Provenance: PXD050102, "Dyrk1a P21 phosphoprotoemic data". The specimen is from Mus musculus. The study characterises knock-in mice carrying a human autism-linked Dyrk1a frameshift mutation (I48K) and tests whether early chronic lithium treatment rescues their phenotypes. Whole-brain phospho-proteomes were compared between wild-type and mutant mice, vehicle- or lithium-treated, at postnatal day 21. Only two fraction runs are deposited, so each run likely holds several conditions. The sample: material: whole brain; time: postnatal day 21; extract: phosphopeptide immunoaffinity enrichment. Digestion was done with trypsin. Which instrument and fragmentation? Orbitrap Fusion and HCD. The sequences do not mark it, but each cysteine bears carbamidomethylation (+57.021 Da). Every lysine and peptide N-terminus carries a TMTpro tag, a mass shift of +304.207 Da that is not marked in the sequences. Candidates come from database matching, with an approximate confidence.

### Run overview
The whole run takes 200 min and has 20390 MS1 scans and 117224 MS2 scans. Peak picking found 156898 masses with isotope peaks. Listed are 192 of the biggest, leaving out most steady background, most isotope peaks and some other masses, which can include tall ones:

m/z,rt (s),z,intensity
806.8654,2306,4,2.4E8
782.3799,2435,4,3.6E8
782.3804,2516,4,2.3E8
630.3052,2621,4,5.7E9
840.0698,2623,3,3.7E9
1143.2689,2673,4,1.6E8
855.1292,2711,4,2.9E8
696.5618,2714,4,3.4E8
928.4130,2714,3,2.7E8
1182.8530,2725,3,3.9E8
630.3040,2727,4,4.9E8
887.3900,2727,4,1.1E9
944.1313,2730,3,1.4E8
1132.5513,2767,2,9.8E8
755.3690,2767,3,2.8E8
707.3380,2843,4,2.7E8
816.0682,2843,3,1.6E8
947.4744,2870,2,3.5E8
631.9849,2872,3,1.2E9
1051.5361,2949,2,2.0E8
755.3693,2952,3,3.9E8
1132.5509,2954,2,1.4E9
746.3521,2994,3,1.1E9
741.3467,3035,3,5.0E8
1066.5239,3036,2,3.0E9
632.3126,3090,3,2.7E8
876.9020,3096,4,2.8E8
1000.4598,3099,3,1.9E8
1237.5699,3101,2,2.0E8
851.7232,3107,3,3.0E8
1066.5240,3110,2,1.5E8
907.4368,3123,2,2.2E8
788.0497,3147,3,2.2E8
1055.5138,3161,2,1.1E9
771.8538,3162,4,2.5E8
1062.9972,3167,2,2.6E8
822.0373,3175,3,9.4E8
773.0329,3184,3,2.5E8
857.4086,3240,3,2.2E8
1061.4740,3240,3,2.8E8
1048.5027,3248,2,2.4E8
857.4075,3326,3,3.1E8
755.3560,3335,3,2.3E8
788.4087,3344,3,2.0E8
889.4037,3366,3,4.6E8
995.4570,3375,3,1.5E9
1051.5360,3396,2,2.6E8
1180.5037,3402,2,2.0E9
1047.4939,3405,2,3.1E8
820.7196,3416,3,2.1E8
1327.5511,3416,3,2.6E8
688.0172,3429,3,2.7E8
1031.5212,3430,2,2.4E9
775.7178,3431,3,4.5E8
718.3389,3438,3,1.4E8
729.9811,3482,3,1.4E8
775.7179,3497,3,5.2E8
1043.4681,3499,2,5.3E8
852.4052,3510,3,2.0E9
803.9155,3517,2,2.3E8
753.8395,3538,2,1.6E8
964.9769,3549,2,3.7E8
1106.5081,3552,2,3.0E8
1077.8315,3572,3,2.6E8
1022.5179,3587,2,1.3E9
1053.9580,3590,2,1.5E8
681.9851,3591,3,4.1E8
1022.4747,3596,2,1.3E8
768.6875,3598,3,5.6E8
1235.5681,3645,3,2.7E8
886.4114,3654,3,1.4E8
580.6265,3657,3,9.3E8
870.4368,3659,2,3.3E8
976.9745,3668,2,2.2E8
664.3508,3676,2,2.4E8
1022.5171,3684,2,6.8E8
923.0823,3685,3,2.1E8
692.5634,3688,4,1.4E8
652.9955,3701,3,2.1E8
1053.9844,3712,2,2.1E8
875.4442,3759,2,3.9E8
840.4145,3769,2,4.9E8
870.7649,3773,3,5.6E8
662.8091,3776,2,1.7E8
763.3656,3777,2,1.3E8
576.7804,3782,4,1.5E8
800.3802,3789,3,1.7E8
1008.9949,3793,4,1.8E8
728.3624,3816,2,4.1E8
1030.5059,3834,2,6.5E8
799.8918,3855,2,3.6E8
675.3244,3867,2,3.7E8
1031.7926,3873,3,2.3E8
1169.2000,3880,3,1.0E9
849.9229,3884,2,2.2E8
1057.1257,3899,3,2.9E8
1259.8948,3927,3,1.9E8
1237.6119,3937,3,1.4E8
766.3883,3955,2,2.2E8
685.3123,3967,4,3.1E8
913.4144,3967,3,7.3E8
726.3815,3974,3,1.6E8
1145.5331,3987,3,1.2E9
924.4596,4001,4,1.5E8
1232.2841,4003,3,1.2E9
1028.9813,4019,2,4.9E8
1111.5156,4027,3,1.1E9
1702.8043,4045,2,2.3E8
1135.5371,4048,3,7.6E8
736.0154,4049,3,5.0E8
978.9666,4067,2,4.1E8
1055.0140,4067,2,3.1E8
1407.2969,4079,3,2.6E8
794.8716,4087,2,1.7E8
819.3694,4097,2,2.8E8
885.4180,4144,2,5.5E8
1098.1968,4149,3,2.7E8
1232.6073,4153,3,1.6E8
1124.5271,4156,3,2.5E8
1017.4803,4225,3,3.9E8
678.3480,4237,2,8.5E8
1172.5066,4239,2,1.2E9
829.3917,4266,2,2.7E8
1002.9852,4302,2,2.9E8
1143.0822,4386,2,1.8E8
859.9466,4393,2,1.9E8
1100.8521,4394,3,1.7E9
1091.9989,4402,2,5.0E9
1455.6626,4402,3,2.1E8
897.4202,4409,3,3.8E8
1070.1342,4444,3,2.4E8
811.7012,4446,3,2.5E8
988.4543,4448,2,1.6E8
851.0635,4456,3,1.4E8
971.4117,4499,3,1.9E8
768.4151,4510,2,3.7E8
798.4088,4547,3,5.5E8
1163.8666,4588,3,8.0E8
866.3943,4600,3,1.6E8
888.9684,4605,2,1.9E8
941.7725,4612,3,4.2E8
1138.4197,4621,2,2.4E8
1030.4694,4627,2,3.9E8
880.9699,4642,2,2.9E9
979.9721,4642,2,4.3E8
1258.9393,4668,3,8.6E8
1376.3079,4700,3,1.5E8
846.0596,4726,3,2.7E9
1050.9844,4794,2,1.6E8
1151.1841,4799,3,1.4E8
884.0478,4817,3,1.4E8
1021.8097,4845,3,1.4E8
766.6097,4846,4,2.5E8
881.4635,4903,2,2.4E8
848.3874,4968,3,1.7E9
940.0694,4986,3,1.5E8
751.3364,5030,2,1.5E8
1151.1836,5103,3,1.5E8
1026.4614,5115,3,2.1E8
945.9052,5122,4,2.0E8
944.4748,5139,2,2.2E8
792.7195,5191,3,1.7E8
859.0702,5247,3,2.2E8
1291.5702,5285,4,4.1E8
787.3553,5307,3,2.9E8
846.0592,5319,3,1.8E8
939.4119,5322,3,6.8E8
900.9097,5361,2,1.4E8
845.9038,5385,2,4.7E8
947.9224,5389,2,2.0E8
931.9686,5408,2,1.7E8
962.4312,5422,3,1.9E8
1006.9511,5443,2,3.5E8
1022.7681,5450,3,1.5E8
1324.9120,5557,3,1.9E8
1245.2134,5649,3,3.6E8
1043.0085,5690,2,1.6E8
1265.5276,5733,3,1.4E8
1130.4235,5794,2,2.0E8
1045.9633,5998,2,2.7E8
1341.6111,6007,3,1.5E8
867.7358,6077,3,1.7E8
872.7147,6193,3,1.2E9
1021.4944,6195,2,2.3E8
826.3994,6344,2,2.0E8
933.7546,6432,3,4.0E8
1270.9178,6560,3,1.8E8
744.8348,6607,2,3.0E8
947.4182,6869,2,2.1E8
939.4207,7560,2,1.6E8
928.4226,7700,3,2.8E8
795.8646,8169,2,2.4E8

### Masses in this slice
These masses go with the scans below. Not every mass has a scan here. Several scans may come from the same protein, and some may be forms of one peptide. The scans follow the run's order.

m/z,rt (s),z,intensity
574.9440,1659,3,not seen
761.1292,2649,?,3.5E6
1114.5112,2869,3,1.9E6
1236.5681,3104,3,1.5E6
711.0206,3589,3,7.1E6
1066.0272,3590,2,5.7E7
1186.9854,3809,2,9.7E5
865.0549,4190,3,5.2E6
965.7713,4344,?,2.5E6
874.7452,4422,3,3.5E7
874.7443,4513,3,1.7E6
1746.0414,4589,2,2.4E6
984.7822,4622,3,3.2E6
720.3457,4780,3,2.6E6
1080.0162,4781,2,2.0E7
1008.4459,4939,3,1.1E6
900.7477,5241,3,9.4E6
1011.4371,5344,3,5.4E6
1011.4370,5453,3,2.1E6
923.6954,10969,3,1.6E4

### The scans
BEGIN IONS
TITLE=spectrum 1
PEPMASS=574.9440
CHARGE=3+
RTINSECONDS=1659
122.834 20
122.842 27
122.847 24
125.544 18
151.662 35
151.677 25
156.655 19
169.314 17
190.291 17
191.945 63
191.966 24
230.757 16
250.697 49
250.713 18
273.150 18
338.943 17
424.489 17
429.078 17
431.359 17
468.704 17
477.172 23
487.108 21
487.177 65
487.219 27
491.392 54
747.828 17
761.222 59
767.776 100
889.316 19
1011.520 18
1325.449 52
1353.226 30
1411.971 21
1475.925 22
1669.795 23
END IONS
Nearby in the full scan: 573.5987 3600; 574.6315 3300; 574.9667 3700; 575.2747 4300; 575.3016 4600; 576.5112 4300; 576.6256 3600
Potential peptides: none found

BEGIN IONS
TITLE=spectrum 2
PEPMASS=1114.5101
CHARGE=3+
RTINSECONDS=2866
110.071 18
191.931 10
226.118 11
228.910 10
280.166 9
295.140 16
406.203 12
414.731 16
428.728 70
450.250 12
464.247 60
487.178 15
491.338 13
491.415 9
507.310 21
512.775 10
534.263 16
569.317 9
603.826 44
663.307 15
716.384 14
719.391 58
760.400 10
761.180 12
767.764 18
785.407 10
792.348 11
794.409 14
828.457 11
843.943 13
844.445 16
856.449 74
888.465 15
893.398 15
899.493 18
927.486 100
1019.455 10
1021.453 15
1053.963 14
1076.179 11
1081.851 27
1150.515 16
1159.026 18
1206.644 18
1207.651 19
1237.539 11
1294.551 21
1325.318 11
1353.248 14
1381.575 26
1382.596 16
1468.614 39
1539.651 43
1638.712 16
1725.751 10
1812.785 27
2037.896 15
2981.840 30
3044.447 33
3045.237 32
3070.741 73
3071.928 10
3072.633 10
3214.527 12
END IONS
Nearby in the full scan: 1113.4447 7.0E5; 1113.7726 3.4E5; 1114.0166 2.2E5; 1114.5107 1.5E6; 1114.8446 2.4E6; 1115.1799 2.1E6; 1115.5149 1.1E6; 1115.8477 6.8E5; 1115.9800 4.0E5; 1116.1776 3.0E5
Potential peptides:
#1 TTPDHAPLS(ph)PQSSVASSGSEQTEEQGSSR (confident)
Source protein: Protein Smaug homolog 2 (Samd4b, Q80XS6)
Annotated peaks:
m/z 110.07: immonium H
m/z 226.12: int. PQ
m/z 406.20: y4
m/z 428.73: b5++
m/z 464.25: b6++
m/z 507.31: b2
m/z 512.78: b7++
m/z 534.26: y5
m/z 569.32: b8++
m/z 603.83: b9-H3PO4++
m/z 663.31: y6
m/z 716.38: b11-H3PO4++
m/z 719.39: b4
m/z 792.35: y7
m/z 828.46: a5
m/z 856.45: b5
m/z 888.47: b15-H3PO4++
m/z 893.40: y8
m/z 899.49: a6
m/z 927.49: b6
m/z 1019.46: y20++
m/z 1021.45: y9
m/z 1053.96: y21-H3PO4++
m/z 1081.85: precursor-H3PO4+++
m/z 1159.03: y23-H3PO4++
m/z 1206.64: b9-H3PO4
m/z 1207.65: b9-H3PO4 13C
m/z 1237.54: y11
m/z 1294.55: y12
m/z 1381.58: y13
m/z 1468.61: y14
m/z 1539.65: y15
m/z 1638.71: y16
m/z 1725.75: y17
m/z 1812.79: y18
m/z 2037.90: y20

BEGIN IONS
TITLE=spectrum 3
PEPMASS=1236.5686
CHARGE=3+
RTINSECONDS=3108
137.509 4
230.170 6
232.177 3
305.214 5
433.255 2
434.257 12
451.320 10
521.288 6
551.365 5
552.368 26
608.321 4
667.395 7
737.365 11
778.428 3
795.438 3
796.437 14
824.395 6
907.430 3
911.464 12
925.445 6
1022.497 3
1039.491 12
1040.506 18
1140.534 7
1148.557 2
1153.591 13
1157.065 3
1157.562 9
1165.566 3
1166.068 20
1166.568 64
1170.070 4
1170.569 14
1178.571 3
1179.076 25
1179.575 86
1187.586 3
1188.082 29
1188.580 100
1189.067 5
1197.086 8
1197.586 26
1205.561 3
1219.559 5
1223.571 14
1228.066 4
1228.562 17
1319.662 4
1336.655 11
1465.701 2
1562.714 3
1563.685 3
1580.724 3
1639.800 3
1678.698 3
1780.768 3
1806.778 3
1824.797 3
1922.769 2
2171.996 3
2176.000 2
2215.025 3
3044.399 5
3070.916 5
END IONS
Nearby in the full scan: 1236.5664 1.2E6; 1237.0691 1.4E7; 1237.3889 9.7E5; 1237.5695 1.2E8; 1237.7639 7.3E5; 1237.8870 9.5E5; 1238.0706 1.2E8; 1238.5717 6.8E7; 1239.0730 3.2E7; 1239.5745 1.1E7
Potential peptides:
#1 ENPM(ox)ANYTTIPTEVMDHT(ph)IS(ph)PFMRK (unlikely)
#2 ENPM(ox)ANYT(ph)TIPTEVMDHTIS(ph)PFMRK (unlikely)
#3 ENPM(ox)ANYTT(ph)IPTEVMDHTIS(ph)PFMRK (unlikely)
#4 ENPM(ox)ANYT(ph)TIPT(ph)EVMDHTISPFMRK (unlikely)
The peaks do not settle the modification site.
Source protein: Sulfotransferase (Sult1a1, E9QNL5), if the peptide is right
Annotated peaks (best match):
m/z 305.21: cleaved tag
m/z 434.26: b1
m/z 451.32: y1
m/z 1140.53: b7
m/z 1223.57: b8-H2O
m/z 1562.71: y9-H2O
m/z 1563.69: y9-NH3
m/z 1580.72: y9

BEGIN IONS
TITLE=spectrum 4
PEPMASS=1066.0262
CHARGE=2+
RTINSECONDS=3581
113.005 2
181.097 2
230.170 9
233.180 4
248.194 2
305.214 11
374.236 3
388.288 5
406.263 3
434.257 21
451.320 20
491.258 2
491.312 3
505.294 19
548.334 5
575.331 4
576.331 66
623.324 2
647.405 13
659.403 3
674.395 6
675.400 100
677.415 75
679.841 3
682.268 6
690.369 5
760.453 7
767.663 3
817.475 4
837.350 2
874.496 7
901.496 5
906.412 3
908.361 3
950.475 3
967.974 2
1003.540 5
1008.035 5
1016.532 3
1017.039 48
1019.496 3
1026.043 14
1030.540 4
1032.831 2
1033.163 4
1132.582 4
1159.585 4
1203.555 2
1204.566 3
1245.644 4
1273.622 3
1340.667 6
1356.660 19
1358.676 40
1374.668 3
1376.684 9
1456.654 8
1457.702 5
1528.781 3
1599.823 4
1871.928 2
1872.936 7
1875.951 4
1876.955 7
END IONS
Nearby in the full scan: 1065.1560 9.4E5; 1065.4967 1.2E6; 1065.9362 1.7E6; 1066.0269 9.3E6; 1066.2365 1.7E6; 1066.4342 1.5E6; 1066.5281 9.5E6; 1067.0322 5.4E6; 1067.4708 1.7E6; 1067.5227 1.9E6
Potential peptides:
#1 EAAVPEEEGGT(ph)PEK (confident)
Source protein: Ryanodine receptor 2 (Ryr2, E9Q401)
Annotated peaks:
m/z 305.21: cleaved tag
m/z 406.26: a1
m/z 434.26: b1
m/z 451.32: y1
m/z 505.29: b2
m/z 548.33: a3
m/z 576.33: b3
m/z 647.41: a4
m/z 659.40: y3-H2O
m/z 675.40: b4
m/z 677.42: y3
m/z 679.84: y10-H3PO4++
m/z 760.45: y4-H3PO4
m/z 817.48: y5-H3PO4
m/z 874.50: y6-H3PO4
m/z 901.50: b6
m/z 1003.54: y7-H3PO4
m/z 1017.04: precursor-H3PO4++
m/z 1030.54: b7
m/z 1132.58: y8-H3PO4
m/z 1159.59: b8
m/z 1273.62: b10
m/z 1356.66: b11-H3PO4
m/z 1358.68: y10-H3PO4
m/z 1456.65: y10
m/z 1528.78: y12-H3PO4
m/z 1599.82: y13-H3PO4

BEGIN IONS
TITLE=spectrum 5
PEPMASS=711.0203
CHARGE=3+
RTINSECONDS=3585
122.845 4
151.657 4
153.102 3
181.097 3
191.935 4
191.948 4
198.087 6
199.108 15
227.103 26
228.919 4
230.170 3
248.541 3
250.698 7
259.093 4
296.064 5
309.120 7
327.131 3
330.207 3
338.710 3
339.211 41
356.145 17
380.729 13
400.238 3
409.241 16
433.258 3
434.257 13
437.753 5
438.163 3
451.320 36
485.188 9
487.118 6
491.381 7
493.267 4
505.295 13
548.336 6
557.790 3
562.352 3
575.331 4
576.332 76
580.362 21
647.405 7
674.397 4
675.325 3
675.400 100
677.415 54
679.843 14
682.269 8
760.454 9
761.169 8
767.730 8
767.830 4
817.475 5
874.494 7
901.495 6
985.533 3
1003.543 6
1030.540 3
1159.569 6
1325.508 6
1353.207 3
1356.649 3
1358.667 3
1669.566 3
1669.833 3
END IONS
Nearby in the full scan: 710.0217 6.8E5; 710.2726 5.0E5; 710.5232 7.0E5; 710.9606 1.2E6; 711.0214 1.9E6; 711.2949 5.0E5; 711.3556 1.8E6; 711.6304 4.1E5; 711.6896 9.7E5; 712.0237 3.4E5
The same neutral mass as scan 4, in a different charge state and at about the same time. The peaks in common include scan 4's b1, b2, b3, b4, b6, b7, y1 and y3.
Potential peptides:
#1 EAAVPEEEGGT(ph)PEK (confident)
Source protein: Ryanodine receptor 2 (Ryr2, E9Q401)
Annotated peaks:
m/z 199.11: int. PE-CO
m/z 227.10: int. PE
m/z 259.09: int. EE
m/z 296.06: int. GGT(ph)
m/z 330.21: y3-H2O++
m/z 339.21: y3++
m/z 356.15: int. PEE
m/z 380.73: y4-H3PO4++
m/z 409.24: y5-H3PO4++
m/z 434.26: b1
m/z 437.75: y6-H3PO4++
m/z 451.32: y1
m/z 485.19: int. PEEE
m/z 505.30: b2
m/z 548.34: a3
m/z 562.35: y2-H2O
m/z 576.33: b3
m/z 580.36: y2
m/z 647.41: a4
m/z 675.40: b4
m/z 677.42: y3
m/z 679.84: y10-H3PO4++
m/z 760.45: y4-H3PO4
m/z 817.48: y5-H3PO4
m/z 874.49: y6-H3PO4
m/z 901.50: b6
m/z 1003.54: y7-H3PO4
m/z 1030.54: b7
m/z 1356.65: b11-H3PO4
m/z 1358.67: y10-H3PO4

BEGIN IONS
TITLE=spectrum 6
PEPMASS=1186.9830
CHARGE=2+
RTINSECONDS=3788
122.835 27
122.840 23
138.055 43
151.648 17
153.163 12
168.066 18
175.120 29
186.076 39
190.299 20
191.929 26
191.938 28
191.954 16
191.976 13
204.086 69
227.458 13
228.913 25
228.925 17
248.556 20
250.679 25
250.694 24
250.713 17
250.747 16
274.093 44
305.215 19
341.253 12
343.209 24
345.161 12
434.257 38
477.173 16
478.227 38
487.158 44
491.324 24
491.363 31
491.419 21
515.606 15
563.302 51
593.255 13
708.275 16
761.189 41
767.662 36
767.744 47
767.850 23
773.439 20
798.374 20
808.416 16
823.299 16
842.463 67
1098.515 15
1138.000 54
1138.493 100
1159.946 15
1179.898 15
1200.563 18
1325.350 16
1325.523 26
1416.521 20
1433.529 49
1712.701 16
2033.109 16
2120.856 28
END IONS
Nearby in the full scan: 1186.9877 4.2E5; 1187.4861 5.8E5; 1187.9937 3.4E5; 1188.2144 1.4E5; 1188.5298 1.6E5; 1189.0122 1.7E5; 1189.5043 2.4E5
Potential peptides:
#1 EEPIS(ph)PPGEDDDDDSSER (confident)
Source protein: Metabotropic glutamate receptor 1 (Grm1, P97772)
Annotated peaks:
m/z 175.12: y1
m/z 305.22: cleaved tag
m/z 434.26: b1
m/z 478.23: y4
m/z 563.30: b2
m/z 593.26: y5
m/z 708.28: y6
m/z 773.44: b4
m/z 823.30: y7
m/z 842.46: b5-H3PO4
m/z 1138.00: precursor-H3PO4++
m/z 1138.49: precursor-H3PO4++ 13C
m/z 1416.52: y13-NH3
m/z 1433.53: y13
m/z 1712.70: y16-H3PO4

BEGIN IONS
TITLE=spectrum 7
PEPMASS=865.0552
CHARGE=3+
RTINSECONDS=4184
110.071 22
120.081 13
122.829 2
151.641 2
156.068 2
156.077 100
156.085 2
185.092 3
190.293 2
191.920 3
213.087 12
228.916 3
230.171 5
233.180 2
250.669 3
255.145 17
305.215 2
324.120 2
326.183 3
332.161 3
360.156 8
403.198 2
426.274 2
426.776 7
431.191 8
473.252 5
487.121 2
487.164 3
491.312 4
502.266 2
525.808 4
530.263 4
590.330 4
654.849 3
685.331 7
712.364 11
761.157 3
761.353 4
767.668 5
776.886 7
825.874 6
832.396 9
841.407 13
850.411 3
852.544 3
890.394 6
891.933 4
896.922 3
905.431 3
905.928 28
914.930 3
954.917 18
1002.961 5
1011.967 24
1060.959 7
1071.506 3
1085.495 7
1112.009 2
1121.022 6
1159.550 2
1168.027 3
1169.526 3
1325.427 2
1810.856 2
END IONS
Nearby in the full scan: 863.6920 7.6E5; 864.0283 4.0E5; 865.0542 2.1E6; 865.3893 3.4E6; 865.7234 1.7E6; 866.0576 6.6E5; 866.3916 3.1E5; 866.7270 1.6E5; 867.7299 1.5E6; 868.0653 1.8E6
Potential peptides:
#1 KDES(ph)EEDEEEPDFAVH (confident)
Source protein: Protein FAM163B (Fam163b, Q8BUM6)
Annotated peaks:
m/z 110.07: immonium H
m/z 120.08: immonium F
m/z 156.08: y1
m/z 185.09: int. PD-CO
m/z 213.09: int. PD
m/z 255.15: y2
m/z 305.22: cleaved tag
m/z 326.18: y3
m/z 360.16: int. PDF
m/z 426.78: b2++
m/z 431.19: int. PDFA
m/z 473.25: y4
m/z 525.81: b4-H3PO4++
m/z 530.26: int. PDFAV
m/z 590.33: b5-H3PO4++
m/z 654.85: b6-H3PO4++
m/z 685.33: y6
m/z 712.36: b7-H3PO4++
m/z 761.35: b7++
m/z 776.89: b8-H3PO4++
m/z 825.87: b8++
m/z 832.40: precursor-H3PO4+++
m/z 841.41: b9-H3PO4++
m/z 852.54: b2
m/z 890.39: b9++
m/z 905.93: b10-H3PO4++
m/z 954.92: b10++
m/z 1011.97: b12-H3PO4++
m/z 1060.96: b12++
m/z 1085.50: b13-H3PO4++
m/z 1121.02: b14-H3PO4++
m/z 1810.86: b10-H3PO4

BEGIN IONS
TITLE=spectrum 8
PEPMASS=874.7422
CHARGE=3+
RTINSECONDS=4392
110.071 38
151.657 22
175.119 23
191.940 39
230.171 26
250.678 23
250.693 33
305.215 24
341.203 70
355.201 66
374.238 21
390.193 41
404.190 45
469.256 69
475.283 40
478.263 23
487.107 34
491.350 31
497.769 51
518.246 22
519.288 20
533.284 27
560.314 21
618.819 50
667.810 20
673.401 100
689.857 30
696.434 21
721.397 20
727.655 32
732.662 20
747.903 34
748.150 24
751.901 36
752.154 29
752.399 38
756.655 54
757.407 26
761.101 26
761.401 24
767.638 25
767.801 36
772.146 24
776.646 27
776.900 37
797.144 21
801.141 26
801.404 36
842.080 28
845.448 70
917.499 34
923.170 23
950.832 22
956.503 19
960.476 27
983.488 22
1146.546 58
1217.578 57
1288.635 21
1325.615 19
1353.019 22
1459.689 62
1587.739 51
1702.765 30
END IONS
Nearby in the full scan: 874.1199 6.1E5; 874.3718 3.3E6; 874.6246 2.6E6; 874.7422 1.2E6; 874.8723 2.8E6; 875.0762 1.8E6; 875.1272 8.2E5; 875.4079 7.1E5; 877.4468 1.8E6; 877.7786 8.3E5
Potential peptides:
#1 S(ph)TPHLDGAGGGAAGEDGDLGLGSAR (probable)
#2 ST(ph)PHLDGAGGGAAGEDGDLGLGSAR (unlikely)
The peaks do not settle the modification site.
Source protein: Leucine-rich repeat and fibronectin type III domain-containing protein 1 (Lrfn1, Q2WF71)
Annotated peaks (best match):
m/z 110.07: immonium H
m/z 175.12: y1
m/z 305.22: cleaved tag
m/z 355.20: b4-H3PO4++
m/z 404.19: b4++
m/z 469.26: b6-H3PO4++
m/z 475.28: b2-H3PO4
m/z 497.77: b7-H3PO4++
m/z 518.25: b6++
m/z 533.28: b8-H3PO4++
m/z 560.31: y6
m/z 618.82: b11-H3PO4++
m/z 667.81: b11++
m/z 673.40: y7
m/z 689.86: b13-H3PO4++
m/z 842.08: precursor-H3PO4+++
m/z 845.45: y9
m/z 960.48: y10
m/z 1146.55: y12
m/z 1217.58: y13
m/z 1459.69: y17
m/z 1587.74: y19
m/z 1702.77: y20

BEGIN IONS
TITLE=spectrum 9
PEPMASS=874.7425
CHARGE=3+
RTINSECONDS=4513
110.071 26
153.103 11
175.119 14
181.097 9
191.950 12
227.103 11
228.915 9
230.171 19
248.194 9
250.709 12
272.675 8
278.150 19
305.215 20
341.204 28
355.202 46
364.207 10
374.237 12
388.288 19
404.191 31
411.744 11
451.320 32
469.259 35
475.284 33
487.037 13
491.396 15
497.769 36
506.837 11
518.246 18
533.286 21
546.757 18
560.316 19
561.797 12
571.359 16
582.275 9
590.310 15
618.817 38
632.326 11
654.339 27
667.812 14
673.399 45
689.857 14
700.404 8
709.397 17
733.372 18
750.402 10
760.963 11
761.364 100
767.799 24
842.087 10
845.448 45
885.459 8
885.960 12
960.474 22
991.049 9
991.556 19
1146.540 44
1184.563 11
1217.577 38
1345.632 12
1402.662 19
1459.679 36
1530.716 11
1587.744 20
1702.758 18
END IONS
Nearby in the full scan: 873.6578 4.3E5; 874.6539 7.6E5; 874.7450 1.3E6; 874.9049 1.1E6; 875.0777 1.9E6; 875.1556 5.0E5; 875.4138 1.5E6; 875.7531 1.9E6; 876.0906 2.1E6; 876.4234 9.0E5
The same precursor as scan 8, but 2 min later. Shared peaks include that scan's y7, y9, y10, y12, y13, y17, y19 and y20.
Potential peptides:
#1 S(ph)TPHLDGAGGGAAGEDGDLGLGSAR (probable)
Source protein: Leucine-rich repeat and fibronectin type III domain-containing protein 1 (Lrfn1, Q2WF71)
Annotated peaks:
m/z 110.07: immonium H
m/z 175.12: y1
m/z 305.22: cleaved tag
m/z 355.20: b4-H3PO4++
m/z 404.19: b4++
m/z 411.74: b5-H3PO4++
m/z 469.26: b6-H3PO4++
m/z 475.28: b2-H3PO4
m/z 497.77: b7-H3PO4++
m/z 518.25: b6++
m/z 533.29: b8-H3PO4++
m/z 546.76: b7++
m/z 560.32: y6
m/z 561.80: b9-H3PO4++
m/z 582.28: b8++
m/z 590.31: b10-H3PO4++
m/z 618.82: b11-H3PO4++
m/z 654.34: b12-H3PO4++
m/z 667.81: b11++
m/z 673.40: y7
m/z 689.86: b13-H3PO4++
m/z 709.40: b4-H3PO4
m/z 842.09: precursor-H3PO4+++
m/z 845.45: y9
m/z 960.47: y10
m/z 1146.54: y12
m/z 1217.58: y13
m/z 1345.63: y15
m/z 1402.66: y16
m/z 1459.68: y17
m/z 1530.72: y18
m/z 1587.74: y19
m/z 1702.76: y20

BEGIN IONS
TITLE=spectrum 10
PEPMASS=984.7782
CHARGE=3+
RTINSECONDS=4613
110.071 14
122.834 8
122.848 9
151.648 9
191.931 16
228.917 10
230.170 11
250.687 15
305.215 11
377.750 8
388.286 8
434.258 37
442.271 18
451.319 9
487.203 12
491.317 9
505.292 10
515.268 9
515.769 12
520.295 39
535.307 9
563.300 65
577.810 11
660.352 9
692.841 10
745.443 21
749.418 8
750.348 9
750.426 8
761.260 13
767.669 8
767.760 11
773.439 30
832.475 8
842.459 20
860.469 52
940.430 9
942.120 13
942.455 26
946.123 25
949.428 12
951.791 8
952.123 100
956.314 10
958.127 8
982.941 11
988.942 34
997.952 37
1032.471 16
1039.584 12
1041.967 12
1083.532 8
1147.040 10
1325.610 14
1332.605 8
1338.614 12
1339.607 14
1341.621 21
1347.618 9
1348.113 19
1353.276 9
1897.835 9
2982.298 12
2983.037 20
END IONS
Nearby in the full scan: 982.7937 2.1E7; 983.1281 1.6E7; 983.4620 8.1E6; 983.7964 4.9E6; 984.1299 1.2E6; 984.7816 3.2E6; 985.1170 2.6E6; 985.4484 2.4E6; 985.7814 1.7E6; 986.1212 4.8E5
Relative to scan 6, this peptide measures about 579.36 Da heavier. Recurring here: scan 6's b1, b2 and b4.
Potential peptides:
#1 EEPISPPGEDDDDDSS(ph)ERFK (possible)
#2 EEPISPPGEDDDDDS(ph)SERFK (possible)
The peaks do not settle the modification site.
Source protein: Metabotropic glutamate receptor 1 (Grm1, P97772)
Annotated peaks (best match):
m/z 305.22: cleaved tag
m/z 377.75: y3++
m/z 434.26: b1
m/z 442.27: y4++
m/z 451.32: y1
m/z 520.30: y6-H3PO4++
m/z 535.31: a2
m/z 563.30: b2
m/z 577.81: y7-H3PO4++
m/z 660.35: b3
m/z 692.84: y9-H3PO4++
m/z 745.44: a4
m/z 750.35: y10-H3PO4++
m/z 773.44: b4
m/z 832.48: a5
m/z 842.46: b5-H2O
m/z 860.47: b5
m/z 949.43: y14-H3PO4++
m/z 952.12: precursor-H3PO4+++
m/z 997.95: y15-H3PO4++
m/z 1039.58: y6-H3PO4
m/z 1897.84: y14-H3PO4

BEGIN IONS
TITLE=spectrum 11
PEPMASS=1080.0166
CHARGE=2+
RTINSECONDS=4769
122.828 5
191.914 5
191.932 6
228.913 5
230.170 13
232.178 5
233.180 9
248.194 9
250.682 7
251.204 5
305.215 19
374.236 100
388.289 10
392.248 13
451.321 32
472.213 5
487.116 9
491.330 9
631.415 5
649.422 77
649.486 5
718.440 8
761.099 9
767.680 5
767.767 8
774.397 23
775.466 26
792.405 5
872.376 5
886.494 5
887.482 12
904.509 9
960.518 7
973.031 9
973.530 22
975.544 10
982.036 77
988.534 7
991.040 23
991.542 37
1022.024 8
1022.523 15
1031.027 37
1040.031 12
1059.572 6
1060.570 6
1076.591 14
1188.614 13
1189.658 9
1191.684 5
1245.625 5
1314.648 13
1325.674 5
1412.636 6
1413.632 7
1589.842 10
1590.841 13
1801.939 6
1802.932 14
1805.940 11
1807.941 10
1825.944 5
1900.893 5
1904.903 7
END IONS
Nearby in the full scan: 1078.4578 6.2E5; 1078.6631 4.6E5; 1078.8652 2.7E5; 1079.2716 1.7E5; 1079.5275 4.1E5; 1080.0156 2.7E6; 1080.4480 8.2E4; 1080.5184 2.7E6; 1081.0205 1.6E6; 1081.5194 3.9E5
Potential peptides:
#1 S(ph)PSTDITAEGS(ph)PTK (confident)
Source protein: Potassium voltage-gated channel subfamily KQT member 5 (Kcnq5, Q9JK45)
Annotated peaks:
m/z 305.22: cleaved tag
m/z 451.32: y1
m/z 472.21: b1
m/z 631.42: y3-H2O
m/z 649.42: y3
m/z 718.44: y4-H3PO4
m/z 774.40: b5-H3PO4
m/z 775.47: y5-H3PO4
m/z 872.38: b5
m/z 887.48: b6-H3PO4
m/z 904.51: y6-H3PO4
m/z 975.54: y7-H3PO4
m/z 988.53: b7-H3PO4
m/z 1031.03: precursor-H3PO4++
m/z 1059.57: b8-H3PO4
m/z 1060.57: b8-H3PO4 13C
m/z 1076.59: y8-H3PO4
m/z 1188.61: b9-H3PO4
m/z 1189.66: y9-H3PO4
m/z 1245.63: b10-H3PO4
m/z 1412.64: b11-H3PO4
m/z 1413.63: b11-H3PO4 13C
m/z 1589.84: y13-H3PO4
m/z 1590.84: y13-H3PO4 13C

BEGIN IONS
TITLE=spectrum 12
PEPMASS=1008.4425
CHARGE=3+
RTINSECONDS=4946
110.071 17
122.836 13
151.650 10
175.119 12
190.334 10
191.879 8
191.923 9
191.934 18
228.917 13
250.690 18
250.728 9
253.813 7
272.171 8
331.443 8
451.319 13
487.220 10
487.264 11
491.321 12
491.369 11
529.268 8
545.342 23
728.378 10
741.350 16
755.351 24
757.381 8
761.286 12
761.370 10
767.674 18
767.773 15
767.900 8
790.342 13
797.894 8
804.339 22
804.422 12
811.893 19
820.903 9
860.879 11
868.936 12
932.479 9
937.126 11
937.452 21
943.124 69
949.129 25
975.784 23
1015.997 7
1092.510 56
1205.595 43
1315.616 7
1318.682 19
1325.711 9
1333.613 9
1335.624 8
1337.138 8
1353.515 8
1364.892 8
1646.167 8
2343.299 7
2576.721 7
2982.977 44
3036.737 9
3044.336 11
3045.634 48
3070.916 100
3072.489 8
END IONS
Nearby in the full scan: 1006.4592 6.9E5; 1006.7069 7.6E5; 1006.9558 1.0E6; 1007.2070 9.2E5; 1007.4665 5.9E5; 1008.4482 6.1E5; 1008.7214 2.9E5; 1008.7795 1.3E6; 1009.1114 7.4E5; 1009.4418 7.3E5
Potential peptides:
#1 S(ph)RS(ph)VEDDEEGHLICQSGDVLSAR (probable)
Source protein: Dual specificity protein kinase CLK1 (Clk1, P22518)
Annotated peaks:
m/z 110.07: immonium H
m/z 175.12: y1
m/z 545.34: y5
m/z 728.38: y13++
m/z 804.34: b11-H3PO4++
m/z 804.42: y8
m/z 860.88: b12-H3PO4++
m/z 932.48: y9
m/z 975.78: precursor-H3PO4+++
m/z 1092.51: y10
m/z 1205.60: y11
m/z 1318.68: y12

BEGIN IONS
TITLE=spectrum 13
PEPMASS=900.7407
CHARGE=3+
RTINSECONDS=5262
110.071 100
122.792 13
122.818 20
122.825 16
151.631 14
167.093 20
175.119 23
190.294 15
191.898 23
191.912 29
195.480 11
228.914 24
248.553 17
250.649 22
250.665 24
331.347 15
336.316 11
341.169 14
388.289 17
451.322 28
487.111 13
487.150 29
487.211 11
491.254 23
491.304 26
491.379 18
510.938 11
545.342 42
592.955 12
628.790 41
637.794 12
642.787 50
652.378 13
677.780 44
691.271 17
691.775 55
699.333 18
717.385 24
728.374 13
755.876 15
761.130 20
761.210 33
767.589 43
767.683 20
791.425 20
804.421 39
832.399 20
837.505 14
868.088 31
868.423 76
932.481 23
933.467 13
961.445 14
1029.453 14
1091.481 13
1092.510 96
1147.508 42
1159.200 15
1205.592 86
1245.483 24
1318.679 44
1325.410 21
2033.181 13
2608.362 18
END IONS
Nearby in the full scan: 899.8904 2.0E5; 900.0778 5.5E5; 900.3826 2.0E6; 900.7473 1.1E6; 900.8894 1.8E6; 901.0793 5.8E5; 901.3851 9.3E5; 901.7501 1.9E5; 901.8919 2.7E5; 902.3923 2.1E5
Against scan 12, this peptide measures about 323.11 Da lighter. The peaks in common include that scan's y1, y5, y8, y9, y10, y11, y12 and y13++.
Potential peptides:
#1 S(ph)VEDDEEGHLICQSGDVLSAR (confident)
Source protein: Dual specificity protein kinase CLK1 (Clk1, P22518)
Annotated peaks:
m/z 110.07: immonium H
m/z 175.12: y1
m/z 545.34: y5
m/z 642.79: b9-H3PO4++
m/z 691.78: b9++
m/z 699.33: b10-H3PO4++
m/z 717.39: y7
m/z 728.37: y13++
m/z 755.88: b11-H3PO4++
m/z 804.42: y8
m/z 832.40: b5-H3PO4
m/z 868.09: precursor-H3PO4+++
m/z 868.42: precursor-H3PO4+++ 13C
m/z 932.48: y9
m/z 961.45: b6-H3PO4
m/z 1029.45: b16-H3PO4++
m/z 1092.51: y10
m/z 1147.51: b8-H3PO4
m/z 1205.59: y11
m/z 1245.48: b8
m/z 1318.68: y12

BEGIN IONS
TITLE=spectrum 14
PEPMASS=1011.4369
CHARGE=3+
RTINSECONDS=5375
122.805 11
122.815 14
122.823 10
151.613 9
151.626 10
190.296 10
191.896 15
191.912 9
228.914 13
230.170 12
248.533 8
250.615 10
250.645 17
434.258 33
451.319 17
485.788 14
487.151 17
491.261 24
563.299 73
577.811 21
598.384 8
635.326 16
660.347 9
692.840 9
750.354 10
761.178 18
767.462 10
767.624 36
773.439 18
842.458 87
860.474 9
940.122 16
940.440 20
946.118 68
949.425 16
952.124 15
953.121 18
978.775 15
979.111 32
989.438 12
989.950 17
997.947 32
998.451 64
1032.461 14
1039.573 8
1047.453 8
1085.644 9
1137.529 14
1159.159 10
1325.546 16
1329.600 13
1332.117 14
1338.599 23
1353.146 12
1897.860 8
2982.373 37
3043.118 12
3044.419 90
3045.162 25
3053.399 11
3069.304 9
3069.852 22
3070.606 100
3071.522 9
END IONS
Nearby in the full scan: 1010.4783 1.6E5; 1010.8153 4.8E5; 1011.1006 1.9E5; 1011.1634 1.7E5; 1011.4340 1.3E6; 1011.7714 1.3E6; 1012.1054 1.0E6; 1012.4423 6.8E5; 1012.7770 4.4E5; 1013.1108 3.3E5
Compared with scan 6, the neutral mass is about 659.34 Da heavier. The peaks in common include scan 6's b1, b2 and b4.
Potential peptides:
#1 EEPIS(ph)PPGEDDDDDS(ph)SERFK (probable)
#2 EEPIS(ph)PPGEDDDDDSS(ph)ERFK (unlikely)
The peaks do not settle the modification site.
Source protein: Metabotropic glutamate receptor 1 (Grm1, P97772)
Annotated peaks (best match):
m/z 434.26: b1
m/z 451.32: y1
m/z 485.79: y5++
m/z 563.30: b2
m/z 577.81: y7-H3PO4++
m/z 598.38: y2
m/z 635.33: y8-H3PO4++
m/z 660.35: b3
m/z 692.84: y9-H3PO4++
m/z 750.35: y10-H3PO4++
m/z 773.44: b4
m/z 842.46: b5-H3PO4
m/z 940.44: b5
m/z 949.43: y14-H3PO4++
m/z 978.78: precursor-H3PO4+++
m/z 979.11: precursor-H3PO4+++ 13C
m/z 997.95: y15-H3PO4++
m/z 998.45: y15-H3PO4++ 13C
m/z 1039.57: y6-H3PO4
m/z 1897.86: y14-H3PO4

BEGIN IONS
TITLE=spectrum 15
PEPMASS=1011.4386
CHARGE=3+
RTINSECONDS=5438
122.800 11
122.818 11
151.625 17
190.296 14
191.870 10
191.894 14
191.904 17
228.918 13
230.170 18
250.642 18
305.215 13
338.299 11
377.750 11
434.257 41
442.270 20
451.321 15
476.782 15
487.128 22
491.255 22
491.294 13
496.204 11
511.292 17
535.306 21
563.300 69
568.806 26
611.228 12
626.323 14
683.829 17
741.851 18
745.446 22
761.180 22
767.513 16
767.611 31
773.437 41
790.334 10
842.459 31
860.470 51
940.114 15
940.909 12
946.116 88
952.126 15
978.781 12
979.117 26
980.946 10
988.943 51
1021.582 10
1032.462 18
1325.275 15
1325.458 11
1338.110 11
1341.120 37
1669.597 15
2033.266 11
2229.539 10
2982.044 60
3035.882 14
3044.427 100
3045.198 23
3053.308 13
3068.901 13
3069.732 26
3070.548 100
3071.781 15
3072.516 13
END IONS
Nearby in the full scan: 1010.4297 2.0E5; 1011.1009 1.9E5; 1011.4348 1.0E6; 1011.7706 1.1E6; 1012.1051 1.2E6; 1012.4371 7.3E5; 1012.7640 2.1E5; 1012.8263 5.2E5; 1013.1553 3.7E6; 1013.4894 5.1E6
Same precursor as scan 14. A modification may sit on another residue here, which would move the fragments between the two sites. The peaks in common include that scan's b1, b2, b4 and y1.
Potential peptides:
#1 EEPISPPGEDDDDDS(ph)S(ph)ERFK (probable)
Source protein: Metabotropic glutamate receptor 1 (Grm1, P97772)
Annotated peaks:
m/z 305.22: cleaved tag
m/z 377.75: y3++
m/z 434.26: b1
m/z 442.27: y4++
m/z 451.32: y1
m/z 476.78: y5-H3PO4++
m/z 496.20: int. PPGED
m/z 535.31: a2
m/z 563.30: b2
m/z 611.23: int. PPGEDD
m/z 745.45: a4
m/z 773.44: b4
m/z 790.33: y10-H3PO4++
m/z 842.46: b5-H2O
m/z 860.47: b5
m/z 978.78: precursor-H3PO4+++
m/z 979.12: precursor-H3PO4+++ 13C

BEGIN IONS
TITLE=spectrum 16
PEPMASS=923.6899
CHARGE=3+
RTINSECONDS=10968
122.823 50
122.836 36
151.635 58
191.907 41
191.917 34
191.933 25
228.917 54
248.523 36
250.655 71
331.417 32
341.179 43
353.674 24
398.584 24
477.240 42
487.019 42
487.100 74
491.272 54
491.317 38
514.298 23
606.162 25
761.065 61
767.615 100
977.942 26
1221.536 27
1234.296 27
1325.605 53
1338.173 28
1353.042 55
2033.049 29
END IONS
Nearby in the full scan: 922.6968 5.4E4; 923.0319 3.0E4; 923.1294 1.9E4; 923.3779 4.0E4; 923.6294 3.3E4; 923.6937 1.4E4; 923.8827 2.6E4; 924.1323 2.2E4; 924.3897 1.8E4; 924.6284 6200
Potential peptides: unidentified

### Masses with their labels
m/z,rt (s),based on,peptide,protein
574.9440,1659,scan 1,not assigned,-
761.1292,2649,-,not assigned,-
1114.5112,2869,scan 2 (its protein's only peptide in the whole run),TTPDHAPLS(ph)PQSSVASSGSEQTEEQGSSR,Samd4b (rests on one peptide)
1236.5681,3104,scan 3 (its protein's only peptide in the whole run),ENPM(ox)ANYTTIPTEVMDHT(ph)IS(ph)PFMRK (only a guess),"Sult1a1, if the peptide is right (rests on one peptide)"
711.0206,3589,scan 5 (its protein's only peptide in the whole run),EAAVPEEEGGT(ph)PEK,Ryr2 (rests on one peptide)
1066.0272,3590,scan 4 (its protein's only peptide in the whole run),EAAVPEEEGGT(ph)PEK,Ryr2 (rests on one peptide)
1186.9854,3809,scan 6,EEPIS(ph)PPGEDDDDDSSER,Grm1
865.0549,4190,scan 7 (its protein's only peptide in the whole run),KDES(ph)EEDEEEPDFAVH,Fam163b (rests on one peptide)
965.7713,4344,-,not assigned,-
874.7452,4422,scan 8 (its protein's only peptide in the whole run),S(ph)TPHLDGAGGGAAGEDGDLGLGSAR (site uncertain),Lrfn1 (rests on one peptide)
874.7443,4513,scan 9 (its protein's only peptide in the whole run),S(ph)TPHLDGAGGGAAGEDGDLGLGSAR,Lrfn1 (rests on one peptide)
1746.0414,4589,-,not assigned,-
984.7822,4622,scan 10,EEPISPPGEDDDDDSS(ph)ERFK (site uncertain),Grm1
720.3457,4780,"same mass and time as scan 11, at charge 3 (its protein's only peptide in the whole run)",S(ph)PSTDITAEGS(ph)PTK,Kcnq5 (rests on one peptide)
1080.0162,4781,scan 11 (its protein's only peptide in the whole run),S(ph)PSTDITAEGS(ph)PTK,Kcnq5 (rests on one peptide)
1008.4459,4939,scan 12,S(ph)RS(ph)VEDDEEGHLICQSGDVLSAR,Clk1
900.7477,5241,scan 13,S(ph)VEDDEEGHLICQSGDVLSAR,Clk1
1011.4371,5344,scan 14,EEPIS(ph)PPGEDDDDDS(ph)SERFK (site uncertain),Grm1
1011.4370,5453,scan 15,EEPISPPGEDDDDDS(ph)S(ph)ERFK,Grm1
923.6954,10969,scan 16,not assigned,-

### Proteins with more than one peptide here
- Scans 6, 10, 14 and 15: 2 peptides of Metabotropic glutamate receptor 1 (Grm1, P97772). These scans cover residues 1093-1112 of its 1199 residues.
- Scans 12 and 13: 2 peptides of Dual specificity protein kinase CLK1 (Clk1, P22518). These scans cover residues 137-159 of its 483 residues.